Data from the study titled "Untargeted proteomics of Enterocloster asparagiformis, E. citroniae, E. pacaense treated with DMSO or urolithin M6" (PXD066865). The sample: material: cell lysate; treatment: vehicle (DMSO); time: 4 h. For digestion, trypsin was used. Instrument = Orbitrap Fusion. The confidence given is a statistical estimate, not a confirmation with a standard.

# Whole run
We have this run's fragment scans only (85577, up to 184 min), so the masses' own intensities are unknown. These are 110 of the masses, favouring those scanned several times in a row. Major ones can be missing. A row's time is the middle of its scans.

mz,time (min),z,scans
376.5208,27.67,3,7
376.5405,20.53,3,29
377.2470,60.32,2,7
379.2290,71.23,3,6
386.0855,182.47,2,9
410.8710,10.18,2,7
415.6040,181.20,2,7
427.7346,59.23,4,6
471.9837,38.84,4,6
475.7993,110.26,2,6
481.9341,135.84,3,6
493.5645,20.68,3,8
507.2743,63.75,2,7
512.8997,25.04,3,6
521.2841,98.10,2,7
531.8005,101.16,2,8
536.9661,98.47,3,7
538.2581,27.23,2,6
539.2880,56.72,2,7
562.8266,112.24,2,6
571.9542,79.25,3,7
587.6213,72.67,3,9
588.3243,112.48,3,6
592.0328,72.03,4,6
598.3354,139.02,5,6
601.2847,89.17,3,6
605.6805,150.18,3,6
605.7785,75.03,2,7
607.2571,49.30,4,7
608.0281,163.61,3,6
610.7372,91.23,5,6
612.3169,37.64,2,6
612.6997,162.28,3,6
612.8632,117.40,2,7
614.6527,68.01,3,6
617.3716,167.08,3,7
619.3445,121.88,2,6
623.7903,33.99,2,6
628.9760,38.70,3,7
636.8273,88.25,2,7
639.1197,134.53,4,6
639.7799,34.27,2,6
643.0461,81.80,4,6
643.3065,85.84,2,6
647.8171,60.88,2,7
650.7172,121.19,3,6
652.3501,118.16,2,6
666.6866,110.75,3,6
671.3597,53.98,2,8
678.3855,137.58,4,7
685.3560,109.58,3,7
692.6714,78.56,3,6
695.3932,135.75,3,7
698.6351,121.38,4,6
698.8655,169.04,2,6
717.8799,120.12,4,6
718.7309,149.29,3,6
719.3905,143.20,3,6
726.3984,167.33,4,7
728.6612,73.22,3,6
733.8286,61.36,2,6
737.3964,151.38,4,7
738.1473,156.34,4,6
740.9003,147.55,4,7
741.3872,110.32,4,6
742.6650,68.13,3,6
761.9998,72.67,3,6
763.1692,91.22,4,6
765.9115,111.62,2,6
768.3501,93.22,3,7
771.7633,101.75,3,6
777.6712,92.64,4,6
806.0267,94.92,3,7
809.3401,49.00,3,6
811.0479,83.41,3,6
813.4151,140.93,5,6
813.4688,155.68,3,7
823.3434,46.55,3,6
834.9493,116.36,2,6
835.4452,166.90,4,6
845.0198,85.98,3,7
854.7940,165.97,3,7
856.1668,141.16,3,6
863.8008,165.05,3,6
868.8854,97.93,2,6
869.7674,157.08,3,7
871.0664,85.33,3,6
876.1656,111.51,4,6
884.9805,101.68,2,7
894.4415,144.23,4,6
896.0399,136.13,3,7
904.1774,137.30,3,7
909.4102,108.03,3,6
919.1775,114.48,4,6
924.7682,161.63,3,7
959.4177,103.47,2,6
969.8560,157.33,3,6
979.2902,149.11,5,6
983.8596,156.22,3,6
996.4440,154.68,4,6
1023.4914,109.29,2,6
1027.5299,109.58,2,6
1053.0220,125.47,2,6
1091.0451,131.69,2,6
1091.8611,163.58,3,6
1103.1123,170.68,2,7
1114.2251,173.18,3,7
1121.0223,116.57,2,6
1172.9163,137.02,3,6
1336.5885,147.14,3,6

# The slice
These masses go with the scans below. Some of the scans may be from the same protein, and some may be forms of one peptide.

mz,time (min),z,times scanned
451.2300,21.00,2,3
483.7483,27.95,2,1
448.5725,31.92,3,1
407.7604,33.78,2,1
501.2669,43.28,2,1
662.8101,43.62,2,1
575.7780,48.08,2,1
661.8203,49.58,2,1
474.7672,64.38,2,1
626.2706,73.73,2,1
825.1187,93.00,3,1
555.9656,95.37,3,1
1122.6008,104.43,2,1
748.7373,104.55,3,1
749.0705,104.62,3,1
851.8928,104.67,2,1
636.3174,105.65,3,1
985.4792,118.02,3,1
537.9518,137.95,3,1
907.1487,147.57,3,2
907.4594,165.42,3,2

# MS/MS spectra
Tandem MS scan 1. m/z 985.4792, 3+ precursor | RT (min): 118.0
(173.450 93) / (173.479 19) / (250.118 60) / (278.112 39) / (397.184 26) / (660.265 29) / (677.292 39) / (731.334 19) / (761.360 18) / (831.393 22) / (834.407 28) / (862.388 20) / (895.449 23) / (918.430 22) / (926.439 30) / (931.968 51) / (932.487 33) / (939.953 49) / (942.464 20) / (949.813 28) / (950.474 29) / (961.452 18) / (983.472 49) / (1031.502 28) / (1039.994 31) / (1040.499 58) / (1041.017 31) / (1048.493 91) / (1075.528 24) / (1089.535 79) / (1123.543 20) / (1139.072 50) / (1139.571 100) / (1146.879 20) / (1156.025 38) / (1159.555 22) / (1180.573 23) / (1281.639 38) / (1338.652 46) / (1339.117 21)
Proposed sequence: NYDGNLVVISPNTKDFQPNLDEFGEK with an M+1 precursor
ID confidence: 90%
Protein: Aminotransferase (WMQ36_28745, A0ABV1DGS2, Enterocloster hominis)
Interpreted peaks: 250.118 [a2], 278.112 [b2], 660.265 [b6-17], 677.292 [b6], 834.407 [y14(2+)], 939.953 [y16(2+)], 983.472 [y17(2+)], 1031.502 [y18-17(2+)], 1039.994 [y18(2+)], 1040.499 [y18(2+)+i], 1048.493 [y9], 1075.528 [b10], 1089.535 [y19(2+)], 1139.072 [y20(2+)], 1139.571 [y20(2+)+i], 1338.652 [y24(2+)]

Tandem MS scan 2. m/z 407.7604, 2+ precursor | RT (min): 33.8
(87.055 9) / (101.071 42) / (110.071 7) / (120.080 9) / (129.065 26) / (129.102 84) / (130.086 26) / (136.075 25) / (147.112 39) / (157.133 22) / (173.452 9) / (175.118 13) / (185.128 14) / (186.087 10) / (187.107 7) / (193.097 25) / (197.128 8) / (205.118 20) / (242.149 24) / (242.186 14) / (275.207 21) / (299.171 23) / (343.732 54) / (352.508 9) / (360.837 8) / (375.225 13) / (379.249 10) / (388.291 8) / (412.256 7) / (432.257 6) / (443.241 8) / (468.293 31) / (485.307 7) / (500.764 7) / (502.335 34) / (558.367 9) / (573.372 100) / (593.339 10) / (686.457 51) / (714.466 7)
Proposed sequence: GALANLKK
ID confidence: 99%
Protein: cysteine-S-conjugate beta-lyase (CLOSTASPAR_04563, C0D5L7, [Clostridium] asparagiforme)
Interpreted peaks: 87.055 [imm(N)], 101.071 [a2], 129.065 [b2], 129.102 [y1-18], 130.086 [y1-17], 147.112 [y1], 157.133 [AL-28 internal], 185.128 [AL internal], 186.087 [AN internal], 242.149 [b3], 242.186 [LK internal], 275.207 [y2], 299.171 [LAN internal], 343.732 [y6(2+)], 379.249 [y7(2+)], 388.291 [y3], 412.256 [LANL internal], 485.307 [y4-17], 502.335 [y4], 573.372 [y5], 686.457 [y6]

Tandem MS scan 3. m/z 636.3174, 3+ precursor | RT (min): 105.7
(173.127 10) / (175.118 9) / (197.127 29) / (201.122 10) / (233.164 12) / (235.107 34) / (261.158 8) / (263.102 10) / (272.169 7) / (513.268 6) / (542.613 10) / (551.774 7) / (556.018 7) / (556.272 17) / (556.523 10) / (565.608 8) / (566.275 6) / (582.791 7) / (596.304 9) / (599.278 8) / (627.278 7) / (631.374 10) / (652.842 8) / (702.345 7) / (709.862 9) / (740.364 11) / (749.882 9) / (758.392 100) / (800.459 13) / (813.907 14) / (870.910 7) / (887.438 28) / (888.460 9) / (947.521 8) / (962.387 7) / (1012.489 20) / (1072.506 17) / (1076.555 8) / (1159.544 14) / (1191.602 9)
Proposed sequence: DFQPNLDEFGEKITPR with an M+1 precursor
ID confidence: 99%
Protein: Aminotransferase (WMQ36_28745, A0ABV1DGS2, Enterocloster hominis)
Interpreted peaks: 175.118 [y1], 235.107 [a2], 263.102 [b2], 272.169 [y2], 596.304 [y10(2+)], 652.842 [y11(2+)], 709.862 [y12(2+)], 749.882 [y13-17(2+)], 758.392 [y13(2+)], 800.459 [y7], 813.907 [y14-17(2+)], 887.438 [y15-17(2+)], 947.521 [y8], 1076.555 [y9], 1191.602 [y10]

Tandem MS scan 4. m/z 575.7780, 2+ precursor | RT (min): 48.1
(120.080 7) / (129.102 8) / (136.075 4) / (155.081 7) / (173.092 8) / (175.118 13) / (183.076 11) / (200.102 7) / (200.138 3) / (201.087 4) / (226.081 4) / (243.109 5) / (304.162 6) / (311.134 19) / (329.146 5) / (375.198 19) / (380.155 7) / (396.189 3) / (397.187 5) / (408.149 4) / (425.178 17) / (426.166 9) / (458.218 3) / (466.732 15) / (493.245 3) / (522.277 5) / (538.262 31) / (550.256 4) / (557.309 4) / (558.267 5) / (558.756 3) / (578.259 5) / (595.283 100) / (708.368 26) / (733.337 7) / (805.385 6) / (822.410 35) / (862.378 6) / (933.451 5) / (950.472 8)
Proposed sequence: EAQNLGYAER
ID confidence: 99%
Protein: Homoserine dehydrogenase (WMQ36_24750, A0ABV1DCR4, Enterocloster hominis)
Interpreted peaks: 136.075 [imm(Y)], 173.092 [a2], 175.118 [y1], 183.076 [b2-18], 200.102 [AQ internal], 201.087 [b2], 243.109 [QN internal], 304.162 [y2], 311.134 [b3-18], 329.146 [b3], 375.198 [y3], 425.178 [b4-18], 426.166 [b4-17], 466.732 [y8-18(2+)], 538.262 [y4], 578.259 [y5-17], 595.283 [y5], 708.368 [y6], 805.385 [y7-17], 822.410 [y7], 933.451 [y8-17], 950.472 [y8]

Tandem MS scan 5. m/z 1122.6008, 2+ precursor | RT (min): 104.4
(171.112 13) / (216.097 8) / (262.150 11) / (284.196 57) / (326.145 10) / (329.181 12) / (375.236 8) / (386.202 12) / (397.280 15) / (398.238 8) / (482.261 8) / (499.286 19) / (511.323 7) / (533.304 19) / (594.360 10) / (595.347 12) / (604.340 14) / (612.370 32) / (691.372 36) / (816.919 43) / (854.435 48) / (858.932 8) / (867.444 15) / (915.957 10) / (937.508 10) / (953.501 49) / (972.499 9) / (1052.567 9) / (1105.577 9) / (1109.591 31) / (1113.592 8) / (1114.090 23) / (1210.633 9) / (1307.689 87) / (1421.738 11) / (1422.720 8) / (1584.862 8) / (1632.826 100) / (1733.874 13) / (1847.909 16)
Proposed sequence: AVIINTPNNPTGVVYSAGTLSR
ID confidence: 99%
Protein: Aminotransferase (WMQ36_28745, A0ABV1DGS2, Enterocloster hominis)
Interpreted peaks: 171.112 [b2], 216.097 [NT internal], 262.150 [y2], 284.196 [b3], 326.145 [PNN internal], 329.181 [INT internal], 375.236 [y3], 397.280 [b4], 511.323 [b5], 533.304 [y5], 594.360 [b6-18], 595.347 [b6-17], 604.340 [y6], 612.370 [b6], 691.372 [y7], 816.919 [y16(2+)], 854.435 [y8], 858.932 [y17-17(2+)], 867.444 [y17(2+)], 915.957 [y18-17(2+)], 937.508 [b9], 953.501 [y9], 972.499 [y19-17(2+)], 1052.567 [y10], 1109.591 [y11], 1113.592 [parent-18(2+)], 1114.090 [parent-17(2+)], 1210.633 [y12], 1307.689 [y13], 1421.738 [y14], 1632.826 [y16], 1733.874 [y17], 1847.909 [y18]

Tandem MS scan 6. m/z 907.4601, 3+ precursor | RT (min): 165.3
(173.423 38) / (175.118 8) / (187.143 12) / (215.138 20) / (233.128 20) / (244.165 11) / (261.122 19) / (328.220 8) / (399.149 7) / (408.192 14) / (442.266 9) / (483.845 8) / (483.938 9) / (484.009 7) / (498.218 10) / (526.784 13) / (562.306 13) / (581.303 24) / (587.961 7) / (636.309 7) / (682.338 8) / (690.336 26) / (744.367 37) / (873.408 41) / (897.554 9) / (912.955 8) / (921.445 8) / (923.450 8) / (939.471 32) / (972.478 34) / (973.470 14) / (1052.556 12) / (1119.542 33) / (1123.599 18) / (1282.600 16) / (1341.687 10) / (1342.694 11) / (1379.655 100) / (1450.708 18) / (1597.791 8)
Proposed sequence: TLLNPGDEVIAFAPYFVEYGSYVR
ID confidence: 99%
Protein: Aminotransferase (WMQ36_28745, A0ABV1DGS2, Enterocloster hominis)
Interpreted peaks: 175.118 [y1], 187.143 [a2], 215.138 [b2], 233.128 [PY-28 internal], 261.122 [PY internal], 328.220 [b3], 399.149 [PGDE internal], 408.192 [PYF internal], 442.266 [b4], 498.218 [PGDEV internal], 581.303 [y5], 690.336 [y11(2+)], 744.367 [y6], 873.408 [y7], 939.471 [b9], 972.478 [y8], 1052.556 [b10], 1119.542 [y9], 1123.599 [b11], 1282.600 [y10], 1341.687 [b13], 1342.694 [b13+i], 1379.655 [y11], 1450.708 [y12], 1597.791 [y13]

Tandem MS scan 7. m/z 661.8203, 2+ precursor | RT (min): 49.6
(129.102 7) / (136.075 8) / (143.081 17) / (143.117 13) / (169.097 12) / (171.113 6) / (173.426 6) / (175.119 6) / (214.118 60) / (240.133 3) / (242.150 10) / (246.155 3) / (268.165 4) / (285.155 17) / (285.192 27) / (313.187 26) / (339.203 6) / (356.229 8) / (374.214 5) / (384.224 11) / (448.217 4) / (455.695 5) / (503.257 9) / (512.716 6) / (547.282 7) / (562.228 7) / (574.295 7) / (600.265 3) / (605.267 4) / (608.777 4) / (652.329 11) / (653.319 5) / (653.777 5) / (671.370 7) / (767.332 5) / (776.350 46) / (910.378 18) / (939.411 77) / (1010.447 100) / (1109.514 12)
Proposed sequence: AAAVAYDSAEQAR
ID confidence: 99%
Protein: a variant or close relative of Homoserine dehydrogenase (WMQ36_24750, A0ABV1DCR4, Enterocloster hominis)
Interpreted peaks: 136.075 [imm(Y)], 143.081 [b2], 143.117 [AV-28 internal], 171.113 [AV internal], 175.119 [y1], 214.118 [b3], 242.150 [AAV internal], 246.155 [y2], 285.192 [a4], 313.187 [b4], 356.229 [a5], 374.214 [y3], 384.224 [b5], 503.257 [y4], 547.282 [b6], 574.295 [y5], 776.350 [y7], 939.411 [y8], 1010.447 [y9], 1109.514 [y10]

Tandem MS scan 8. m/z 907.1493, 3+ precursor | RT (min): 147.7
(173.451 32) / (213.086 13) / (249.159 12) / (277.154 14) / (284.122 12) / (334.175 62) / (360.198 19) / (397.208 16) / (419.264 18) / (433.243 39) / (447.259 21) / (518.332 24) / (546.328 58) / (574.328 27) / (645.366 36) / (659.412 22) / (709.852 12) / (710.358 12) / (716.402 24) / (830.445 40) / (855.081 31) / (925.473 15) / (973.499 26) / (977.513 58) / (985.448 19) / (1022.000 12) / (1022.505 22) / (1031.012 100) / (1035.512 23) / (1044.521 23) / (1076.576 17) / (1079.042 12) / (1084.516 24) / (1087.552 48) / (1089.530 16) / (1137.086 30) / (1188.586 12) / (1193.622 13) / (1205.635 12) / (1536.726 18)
Proposed sequence: IGYLVIPDALKDSEEVFNAATIANR
ID confidence: 99%
Protein: Aminotransferase (WMQ36_28745, A0ABV1DGS2, Enterocloster hominis)
Interpreted peaks: 213.086 [PD internal], 249.159 [YL-28 internal], 277.154 [YL internal], 284.122 [PDA internal], 334.175 [b3], 360.198 [y3], 397.208 [IPDA internal], 419.264 [a4], 433.243 [GYLV internal], 447.259 [b4], 518.332 [a5], 546.328 [b5], 574.328 [y5], 645.366 [y6], 659.412 [b6], 716.402 [y7], 830.445 [y8], 977.513 [y9], 1022.000 [y19-18(2+)], 1022.505 [y19-17(2+)], 1031.012 [y19(2+)], 1076.576 [y10], 1079.042 [y20-17(2+)], 1087.552 [y20(2+)], 1137.086 [y21(2+)], 1188.586 [y11-17], 1193.622 [y22(2+)], 1536.726 [y14]

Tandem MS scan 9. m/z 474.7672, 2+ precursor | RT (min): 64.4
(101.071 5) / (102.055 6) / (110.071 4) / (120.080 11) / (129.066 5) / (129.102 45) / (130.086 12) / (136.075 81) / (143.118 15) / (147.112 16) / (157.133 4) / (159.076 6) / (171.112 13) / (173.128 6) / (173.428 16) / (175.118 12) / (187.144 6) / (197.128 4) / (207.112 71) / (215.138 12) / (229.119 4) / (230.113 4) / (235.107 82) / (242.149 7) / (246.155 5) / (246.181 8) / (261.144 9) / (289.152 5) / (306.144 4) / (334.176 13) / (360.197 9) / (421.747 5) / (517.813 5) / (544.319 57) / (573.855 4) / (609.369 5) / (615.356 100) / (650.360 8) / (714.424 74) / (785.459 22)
Proposed sequence: YAVAALNAR
ID confidence: 99%
Protein: cysteine-S-conjugate beta-lyase (CLOSTASPAR_04563, C0D5L7, [Clostridium] asparagiforme)
Interpreted peaks: 136.075 [imm(Y)], 143.118 [AV-28 internal], 171.112 [AV internal], 175.118 [y1], 207.112 [a2], 235.107 [b2], 242.149 [AVA internal], 246.155 [y2], 334.176 [b3], 360.197 [y3], 544.319 [y5], 615.356 [y6], 714.424 [y7], 785.459 [y8]

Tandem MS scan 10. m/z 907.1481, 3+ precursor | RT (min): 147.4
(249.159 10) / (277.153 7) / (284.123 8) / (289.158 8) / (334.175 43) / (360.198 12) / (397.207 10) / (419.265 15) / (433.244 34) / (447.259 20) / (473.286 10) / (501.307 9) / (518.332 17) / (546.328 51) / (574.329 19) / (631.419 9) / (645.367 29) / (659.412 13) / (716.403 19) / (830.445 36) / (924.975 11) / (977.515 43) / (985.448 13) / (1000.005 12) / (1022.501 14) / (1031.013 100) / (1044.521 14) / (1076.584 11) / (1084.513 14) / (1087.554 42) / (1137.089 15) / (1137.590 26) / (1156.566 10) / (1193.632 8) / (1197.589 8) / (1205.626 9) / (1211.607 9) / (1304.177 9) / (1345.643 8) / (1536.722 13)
The same precursor as scan 8 and at about the same time. The peaks in common include scan 8's y8, y9, y10, y14, y19(2+), y20(2+), y21(2+) and y22(2+).
Proposed sequence: IGYLVIPDALKDSEEVFNAATIANR
ID confidence: 99%
Protein: Aminotransferase (WMQ36_28745, A0ABV1DGS2, Enterocloster hominis)
Interpreted peaks: 249.159 [YL-28 internal], 277.153 [YL internal], 284.123 [PDA internal], 289.158 [y2], 334.175 [b3], 360.198 [y3], 397.207 [IPDA internal], 419.265 [a4], 433.244 [GYLV internal], 447.259 [b4], 473.286 [y4], 518.332 [a5], 546.328 [b5], 574.329 [y5], 631.419 [a6], 645.367 [y6], 659.412 [b6], 716.403 [y7], 830.445 [y8], 924.975 [y17(2+)], 977.515 [y9], 1022.501 [y19-17(2+)], 1031.013 [y19(2+)], 1076.584 [y10], 1087.554 [y20(2+)], 1137.089 [y21(2+)], 1137.590 [y21(2+)+i], 1193.632 [y22(2+)], 1205.626 [y11], 1536.722 [y14]

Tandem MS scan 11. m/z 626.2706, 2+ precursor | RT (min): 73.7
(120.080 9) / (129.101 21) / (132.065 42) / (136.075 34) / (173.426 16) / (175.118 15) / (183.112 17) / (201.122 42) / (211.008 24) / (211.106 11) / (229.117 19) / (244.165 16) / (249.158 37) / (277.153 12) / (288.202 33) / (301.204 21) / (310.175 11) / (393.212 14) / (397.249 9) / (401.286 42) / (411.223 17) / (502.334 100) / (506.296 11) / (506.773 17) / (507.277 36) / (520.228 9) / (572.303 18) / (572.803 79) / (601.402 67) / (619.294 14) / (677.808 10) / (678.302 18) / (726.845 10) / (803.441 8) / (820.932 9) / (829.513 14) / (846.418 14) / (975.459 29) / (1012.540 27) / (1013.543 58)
Proposed sequence: unidentified

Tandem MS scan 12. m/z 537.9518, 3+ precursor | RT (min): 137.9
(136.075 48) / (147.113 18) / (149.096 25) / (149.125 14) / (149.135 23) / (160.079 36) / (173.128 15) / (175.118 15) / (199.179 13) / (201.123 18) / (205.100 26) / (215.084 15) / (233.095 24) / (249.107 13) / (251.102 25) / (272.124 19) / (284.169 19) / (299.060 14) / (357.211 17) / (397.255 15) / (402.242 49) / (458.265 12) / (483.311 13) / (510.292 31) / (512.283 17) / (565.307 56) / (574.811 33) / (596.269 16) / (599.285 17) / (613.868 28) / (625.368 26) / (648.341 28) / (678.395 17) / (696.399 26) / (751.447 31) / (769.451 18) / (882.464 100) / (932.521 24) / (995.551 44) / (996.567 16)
Proposed sequence: MTVGDIIGEALDIHK
ID confidence: 99%
Protein: ABC transporter, ATP-binding protein (CLOSTASPAR_00805, C0CV04, [Clostridium] asparagiforme)
Interpreted peaks: 147.113 [y1], 205.100 [a2], 215.084 [b2-18], 233.095 [b2], 272.124 [VGD internal], 284.169 [y2], 397.255 [y3], 512.283 [y4], 599.285 [b6-18], 625.368 [y5], 678.395 [y6-18], 696.399 [y6], 882.464 [y8], 995.551 [y9]

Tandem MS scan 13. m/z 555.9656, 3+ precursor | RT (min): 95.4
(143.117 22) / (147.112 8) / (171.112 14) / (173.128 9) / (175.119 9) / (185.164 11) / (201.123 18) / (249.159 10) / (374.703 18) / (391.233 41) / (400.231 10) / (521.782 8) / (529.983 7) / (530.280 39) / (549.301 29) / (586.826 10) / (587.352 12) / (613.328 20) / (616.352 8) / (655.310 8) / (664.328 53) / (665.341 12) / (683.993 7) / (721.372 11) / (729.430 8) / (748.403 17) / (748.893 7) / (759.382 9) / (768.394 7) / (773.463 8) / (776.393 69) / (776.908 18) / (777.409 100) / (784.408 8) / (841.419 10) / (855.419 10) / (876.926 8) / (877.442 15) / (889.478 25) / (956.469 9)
Proposed sequence: LGDKAQYIIDSAPFK
ID confidence: 99%
Protein: Methyltransferase domain-containing protein (ABID13_002310, A0A3E2V8A2, Enterocloster citroniae)
Interpreted peaks: 143.117 [a2], 147.112 [y1], 171.112 [b2], 391.233 [y3], 549.301 [y5], 613.328 [b6], 664.328 [y6], 768.394 [y14-17(2+)], 776.393 [b7], 776.908 [y14(2+)], 777.409 [y7], 889.478 [b8]

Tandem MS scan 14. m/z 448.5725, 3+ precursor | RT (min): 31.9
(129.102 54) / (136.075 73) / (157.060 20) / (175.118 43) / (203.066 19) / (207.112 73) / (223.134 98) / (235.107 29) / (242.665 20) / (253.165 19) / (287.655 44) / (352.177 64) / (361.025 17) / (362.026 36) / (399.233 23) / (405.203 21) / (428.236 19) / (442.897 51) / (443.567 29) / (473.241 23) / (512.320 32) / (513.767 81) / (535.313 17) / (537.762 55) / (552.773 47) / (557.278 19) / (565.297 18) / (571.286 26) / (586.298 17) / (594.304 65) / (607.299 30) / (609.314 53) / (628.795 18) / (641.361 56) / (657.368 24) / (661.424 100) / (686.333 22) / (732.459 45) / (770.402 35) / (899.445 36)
Proposed sequence: LRELEEENRR
ID confidence: 99%
Protein: Uncharacterized protein (CLOSTASPAR_03031, C0D194, [Clostridium] asparagiforme)
Interpreted peaks: 175.118 [y1], 223.134 [y3(2+)], 253.165 [b2-17], 287.655 [y4(2+)], 352.177 [y5(2+)], 399.233 [b3], 428.236 [y3-17], 442.897 [parent-17(3+)], 473.241 [y7(2+)], 512.320 [b4], 537.762 [y8(2+)], 557.278 [y4-17], 607.299 [y9-17(2+)], 641.361 [b5], 770.402 [b6], 899.445 [b7]

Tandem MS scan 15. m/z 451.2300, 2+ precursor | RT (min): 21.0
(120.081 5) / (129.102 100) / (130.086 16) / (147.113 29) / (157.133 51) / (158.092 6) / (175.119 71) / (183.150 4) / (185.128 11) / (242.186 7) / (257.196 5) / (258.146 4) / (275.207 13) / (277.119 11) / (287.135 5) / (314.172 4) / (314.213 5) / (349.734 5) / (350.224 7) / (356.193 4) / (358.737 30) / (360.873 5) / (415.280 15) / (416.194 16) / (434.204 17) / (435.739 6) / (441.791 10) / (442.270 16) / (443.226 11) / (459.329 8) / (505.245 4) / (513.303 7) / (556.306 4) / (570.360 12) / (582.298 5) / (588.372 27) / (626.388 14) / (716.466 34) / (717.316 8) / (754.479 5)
Proposed sequence: none found
Several fragments fit a peptide of similar m/z: ALKEAIKK (2+, m/z 450.80): 147.113 [y1], 185.128 [b2], 275.207 [y2], 459.329 [y4], 513.303 [b5], 588.372 [y5], 626.388 [b6], 716.466 [y6], 754.479 [b7]

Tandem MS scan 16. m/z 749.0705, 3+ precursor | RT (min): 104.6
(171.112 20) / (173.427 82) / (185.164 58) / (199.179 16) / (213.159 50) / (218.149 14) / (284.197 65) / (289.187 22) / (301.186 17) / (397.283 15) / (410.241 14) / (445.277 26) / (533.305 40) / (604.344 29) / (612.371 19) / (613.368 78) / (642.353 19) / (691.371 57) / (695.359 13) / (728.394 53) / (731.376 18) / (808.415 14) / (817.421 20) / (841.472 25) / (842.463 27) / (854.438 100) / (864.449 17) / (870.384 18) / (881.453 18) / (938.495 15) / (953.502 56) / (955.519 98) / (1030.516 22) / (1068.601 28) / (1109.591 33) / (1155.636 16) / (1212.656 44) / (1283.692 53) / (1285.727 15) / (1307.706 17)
Proposed sequence: AVIINTPNNPTGVVYSAGTLSR with an M+1 precursor
ID confidence: 55%
Alternatives: AVIINTPNN(deam)PTGVVYSAGTLSR (25%); AVIINTPN(deam)NPTGVVYSAGTLSR (20%)
Protein: Aminotransferase (WMQ36_28745, A0ABV1DGS2, Enterocloster hominis)
Interpreted peaks, assuming the first: 171.112 [b2], 284.197 [b3], 397.283 [b4], 533.305 [y5], 604.344 [y6], 612.371 [b6], 691.371 [y7], 808.415 [y16-17(2+)], 854.438 [y8], 953.502 [y9], 1109.591 [y11], 1307.706 [y13]

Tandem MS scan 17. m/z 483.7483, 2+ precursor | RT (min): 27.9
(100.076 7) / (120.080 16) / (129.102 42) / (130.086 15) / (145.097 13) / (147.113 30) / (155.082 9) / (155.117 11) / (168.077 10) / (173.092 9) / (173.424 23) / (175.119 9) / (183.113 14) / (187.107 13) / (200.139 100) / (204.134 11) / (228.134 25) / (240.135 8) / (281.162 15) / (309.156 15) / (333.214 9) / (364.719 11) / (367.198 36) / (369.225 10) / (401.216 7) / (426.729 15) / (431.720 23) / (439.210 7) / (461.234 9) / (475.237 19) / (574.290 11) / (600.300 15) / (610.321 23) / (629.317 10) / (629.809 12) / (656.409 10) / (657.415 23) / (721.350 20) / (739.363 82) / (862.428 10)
Proposed sequence: NIEKDYGK
ID confidence: 99%
Protein: Ribosomal processing cysteine protease Prp (ABID13_001448, A0ABV2FUX5, Enterocloster citroniae)
Interpreted peaks: 129.102 [y1-18], 130.086 [y1-17], 147.113 [y1], 187.107 [y2-17], 200.139 [a2], 204.134 [y2], 228.134 [b2], 367.198 [y3], 426.729 [y7(2+)], 475.237 [parent-17(2+)], 600.300 [b5], 610.321 [y5], 721.350 [y6-18], 739.363 [y6]

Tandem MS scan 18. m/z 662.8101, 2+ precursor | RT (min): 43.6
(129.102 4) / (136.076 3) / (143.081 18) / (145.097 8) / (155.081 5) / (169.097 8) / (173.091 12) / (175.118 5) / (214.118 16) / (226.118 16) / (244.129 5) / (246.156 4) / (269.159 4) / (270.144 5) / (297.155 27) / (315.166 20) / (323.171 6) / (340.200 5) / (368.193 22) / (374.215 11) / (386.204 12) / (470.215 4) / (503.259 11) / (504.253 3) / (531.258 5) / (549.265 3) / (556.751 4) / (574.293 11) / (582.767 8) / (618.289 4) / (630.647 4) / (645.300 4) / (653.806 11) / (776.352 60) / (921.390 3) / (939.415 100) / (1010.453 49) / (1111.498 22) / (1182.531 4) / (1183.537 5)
Proposed sequence: AAATAYDSAEQAR
ID confidence: 99%
Protein: Homoserine dehydrogenase (WMQ36_24750, A0ABV1DCR4, Enterocloster hominis)
Interpreted peaks: 136.076 [imm(Y)], 143.081 [b2], 145.097 [AT-28 internal], 155.081 [AT-18 internal], 173.091 [AT internal], 175.118 [y1], 214.118 [b3], 226.118 [AAT-18 internal], 244.129 [AAT internal], 246.156 [y2], 297.155 [b4-18], 315.166 [b4], 368.193 [b5-18], 374.215 [y3], 386.204 [b5], 470.215 [y8(2+)], 503.259 [y4], 531.258 [b6-18], 549.265 [b6], 574.293 [y5], 582.767 [y11-18(2+)], 618.289 [y12-18(2+)], 653.806 [parent-18(2+)], 776.352 [y7], 939.415 [y8], 1010.453 [y9], 1111.498 [y10], 1182.531 [y11], 1183.537 [y11+i]

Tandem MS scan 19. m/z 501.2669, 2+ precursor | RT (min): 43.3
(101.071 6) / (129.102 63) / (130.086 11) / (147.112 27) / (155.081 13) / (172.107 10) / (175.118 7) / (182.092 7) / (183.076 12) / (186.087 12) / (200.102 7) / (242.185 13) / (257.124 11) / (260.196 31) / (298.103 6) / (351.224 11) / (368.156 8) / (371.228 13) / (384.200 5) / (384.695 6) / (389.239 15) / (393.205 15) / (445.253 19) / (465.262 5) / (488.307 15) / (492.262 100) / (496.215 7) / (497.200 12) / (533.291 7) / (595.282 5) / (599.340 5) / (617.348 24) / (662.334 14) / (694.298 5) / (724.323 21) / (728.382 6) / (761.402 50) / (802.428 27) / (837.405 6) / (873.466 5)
Proposed sequence: QAGQEVELK
ID confidence: 99%
Protein: Homoserine dehydrogenase (WMQ36_24750, A0ABV1DCR4, Enterocloster hominis)
Interpreted peaks: 101.071 [a1], 129.102 [y1-18], 130.086 [y1-17], 147.112 [y1], 172.107 [a2], 182.092 [b2-18], 183.076 [b2-17], 186.087 [GQ internal], 200.102 [b2], 242.185 [y2-18], 257.124 [b3], 260.196 [y2], 368.156 [b4-17], 371.228 [y3-18], 389.239 [y3], 393.205 [y7-17(2+)], 488.307 [y4], 492.262 [parent-18(2+)], 496.215 [b5-18], 497.200 [b5-17], 595.282 [b6-18], 599.340 [y5-18], 617.348 [y5], 724.323 [b7-18], 728.382 [y6-17], 802.428 [y7], 837.405 [b8-18], 873.466 [y8]

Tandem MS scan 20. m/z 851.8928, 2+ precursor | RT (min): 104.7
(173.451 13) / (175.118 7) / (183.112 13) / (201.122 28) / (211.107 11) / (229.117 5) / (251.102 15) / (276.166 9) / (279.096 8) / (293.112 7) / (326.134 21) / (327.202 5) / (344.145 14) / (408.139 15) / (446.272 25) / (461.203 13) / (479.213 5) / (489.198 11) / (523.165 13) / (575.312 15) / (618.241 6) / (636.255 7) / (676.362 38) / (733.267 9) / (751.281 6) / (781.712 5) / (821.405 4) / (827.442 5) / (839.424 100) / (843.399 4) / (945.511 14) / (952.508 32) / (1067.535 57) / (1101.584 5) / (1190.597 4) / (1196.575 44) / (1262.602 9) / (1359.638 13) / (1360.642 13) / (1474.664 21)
Proposed sequence: EVDYEDIYTEGITR
ID confidence: 99%
Protein: Homoserine dehydrogenase (WMQ36_24750, A0ABV1DCR4, Enterocloster hominis)
Interpreted peaks: 175.118 [y1], 201.122 [a2], 211.107 [b2-18], 229.117 [b2], 251.102 [DY-28 internal], 276.166 [y2], 279.096 [DY internal], 293.112 [YE internal], 326.134 [b3-18], 344.145 [b3], 408.139 [DYE internal], 446.272 [y4], 489.198 [b4-18], 523.165 [DYED internal], 575.312 [y5], 618.241 [b5-18], 636.255 [b5], 676.362 [y6], 733.267 [b6-18], 751.281 [b6], 821.405 [y7-18], 839.424 [y7], 952.508 [y8], 1067.535 [y9], 1196.575 [y10], 1359.638 [y11], 1360.642 [y11+i], 1474.664 [y12]

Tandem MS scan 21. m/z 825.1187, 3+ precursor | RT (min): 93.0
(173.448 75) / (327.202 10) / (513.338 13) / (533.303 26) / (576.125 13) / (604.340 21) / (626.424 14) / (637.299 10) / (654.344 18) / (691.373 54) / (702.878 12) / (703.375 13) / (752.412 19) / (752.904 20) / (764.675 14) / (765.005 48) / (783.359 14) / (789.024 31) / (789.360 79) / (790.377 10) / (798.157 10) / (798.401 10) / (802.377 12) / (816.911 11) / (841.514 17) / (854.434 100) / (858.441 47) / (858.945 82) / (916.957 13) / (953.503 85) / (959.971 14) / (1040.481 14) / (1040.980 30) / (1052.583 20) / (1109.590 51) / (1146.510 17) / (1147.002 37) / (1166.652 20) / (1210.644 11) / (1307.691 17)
Relative to scan 5, the neutral mass is about 229.15 Da heavier. The peaks in common include that scan's y6, y7, y8, y9, y11, y12, y13 and y16(2+). Shifted by that mass: scan 5's b3 to 513.338 (b5 here), b4 to 626.424 (b6 here), b6 to 841.514 (b8 here), b9 to 1166.652 (b11 here).
Proposed sequence: TKAVIINTPNNPTGVVYSAGTLSR
ID confidence: 99%
Protein: Aminotransferase (WMQ36_28745, A0ABV1DGS2, Enterocloster hominis)
Interpreted peaks: 513.338 [b5], 533.303 [y5], 604.340 [y6], 626.424 [b6], 654.344 [y13(2+)], 691.373 [y7], 702.878 [b14-17(2+)], 703.375 [b14-17(2+)+i], 752.412 [b15-17(2+)], 816.911 [y16(2+)], 841.514 [b8], 854.434 [y8], 858.441 [y17-18(2+)], 858.945 [y17-18(2+)+i], 953.503 [y9], 1109.590 [y11], 1166.652 [b11], 1210.644 [y12], 1307.691 [y13]

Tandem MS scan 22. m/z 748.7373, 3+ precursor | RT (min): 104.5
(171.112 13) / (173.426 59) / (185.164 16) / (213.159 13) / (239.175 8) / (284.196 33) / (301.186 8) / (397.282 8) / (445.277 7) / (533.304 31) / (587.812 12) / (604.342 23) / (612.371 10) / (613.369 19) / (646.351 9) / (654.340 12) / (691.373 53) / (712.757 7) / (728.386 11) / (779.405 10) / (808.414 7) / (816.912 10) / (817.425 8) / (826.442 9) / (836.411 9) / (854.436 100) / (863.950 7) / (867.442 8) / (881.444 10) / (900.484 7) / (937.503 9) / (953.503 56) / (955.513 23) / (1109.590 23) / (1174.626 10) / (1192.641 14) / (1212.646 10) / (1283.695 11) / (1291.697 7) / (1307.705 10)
The same neutral mass as scan 5, at another charge and at about the same time. Recurring here: scan 5's y6, y7, y8, y9, y11, y13, y16(2+) and y17(2+).
Proposed sequence: AVIINTPNNPTGVVYSAGTLSR
ID confidence: 99%
Protein: Aminotransferase (WMQ36_28745, A0ABV1DGS2, Enterocloster hominis)
Interpreted peaks: 171.112 [b2], 185.164 [VI-28 internal], 213.159 [VI internal], 284.196 [b3], 397.282 [b4], 533.304 [y5], 604.342 [y6], 612.371 [b6], 654.340 [y13(2+)], 691.373 [y7], 808.414 [y16-17(2+)], 816.912 [y16(2+)], 854.436 [y8], 867.442 [y17(2+)], 937.503 [b9], 953.503 [y9], 1109.590 [y11], 1174.626 [b12-18], 1192.641 [b12], 1291.697 [b13], 1307.705 [y13]

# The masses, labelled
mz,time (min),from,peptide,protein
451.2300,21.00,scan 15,unassigned,-
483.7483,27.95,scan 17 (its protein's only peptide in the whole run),NIEKDYGK,Ribosomal processing cysteine protease Prp (A0ABV2FUX5) (rests on one peptide)
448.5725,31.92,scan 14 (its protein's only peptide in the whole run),LRELEEENRR,Uncharacterized protein (C0D194) (rests on one peptide)
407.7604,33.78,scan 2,GALANLKK,cysteine-S-conjugate beta-lyase (C0D5L7)
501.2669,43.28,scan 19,QAGQEVELK,Homoserine dehydrogenase (A0ABV1DCR4)
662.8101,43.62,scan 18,AAATAYDSAEQAR,Homoserine dehydrogenase (A0ABV1DCR4)
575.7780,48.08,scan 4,EAQNLGYAER,Homoserine dehydrogenase (A0ABV1DCR4)
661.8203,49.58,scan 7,AAAVAYDSAEQAR,a variant or close relative of Homoserine dehydrogenase (A0ABV1DCR4)
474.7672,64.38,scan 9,YAVAALNAR,cysteine-S-conjugate beta-lyase (C0D5L7)
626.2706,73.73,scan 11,unassigned,-
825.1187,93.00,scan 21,TKAVIINTPNNPTGVVYSAGTLSR,Aminotransferase (A0ABV1DGS2)
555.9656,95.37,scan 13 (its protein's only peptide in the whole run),LGDKAQYIIDSAPFK,Methyltransferase domain-containing protein (A0A3E2V8A2) (rests on one peptide)
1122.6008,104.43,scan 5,AVIINTPNNPTGVVYSAGTLSR,Aminotransferase (A0ABV1DGS2)
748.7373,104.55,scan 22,AVIINTPNNPTGVVYSAGTLSR,Aminotransferase (A0ABV1DGS2)
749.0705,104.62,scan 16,AVIINTPNNPTGVVYSAGTLSR with an M+1 precursor (uncertain),Aminotransferase (A0ABV1DGS2)
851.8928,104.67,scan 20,EVDYEDIYTEGITR,Homoserine dehydrogenase (A0ABV1DCR4)
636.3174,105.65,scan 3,DFQPNLDEFGEKITPR with an M+1 precursor,Aminotransferase (A0ABV1DGS2)
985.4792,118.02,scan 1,NYDGNLVVISPNTKDFQPNLDEFGEK with an M+1 precursor,Aminotransferase (A0ABV1DGS2)
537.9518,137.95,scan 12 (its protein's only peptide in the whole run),MTVGDIIGEALDIHK,"ABC transporter, ATP-binding protein (C0CV04) (rests on one peptide)"
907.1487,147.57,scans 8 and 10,IGYLVIPDALKDSEEVFNAATIANR,Aminotransferase (A0ABV1DGS2)
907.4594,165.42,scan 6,TLLNPGDEVIAFAPYFVEYGSYVR,Aminotransferase (A0ABV1DGS2)

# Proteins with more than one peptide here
- Scans 1, 3, 5, 6, 8, 10, 16, 21 and 22: 6 peptides of Aminotransferase (WMQ36_28745, A0ABV1DGS2, Enterocloster hominis). These scans cover residues 116-193 and 254-278 of its 282 residues.
- Scans 2 and 9: 2 peptides of cysteine-S-conjugate beta-lyase (CLOSTASPAR_04563, C0D5L7, [Clostridium] asparagiforme). These scans cover residues 256-264 and 375-382 of its 389 residues.
- Scans 4, 7, 18, 19 and 20: 5 peptides of Homoserine dehydrogenase (WMQ36_24750, A0ABV1DCR4, Enterocloster hominis) or of its close relatives.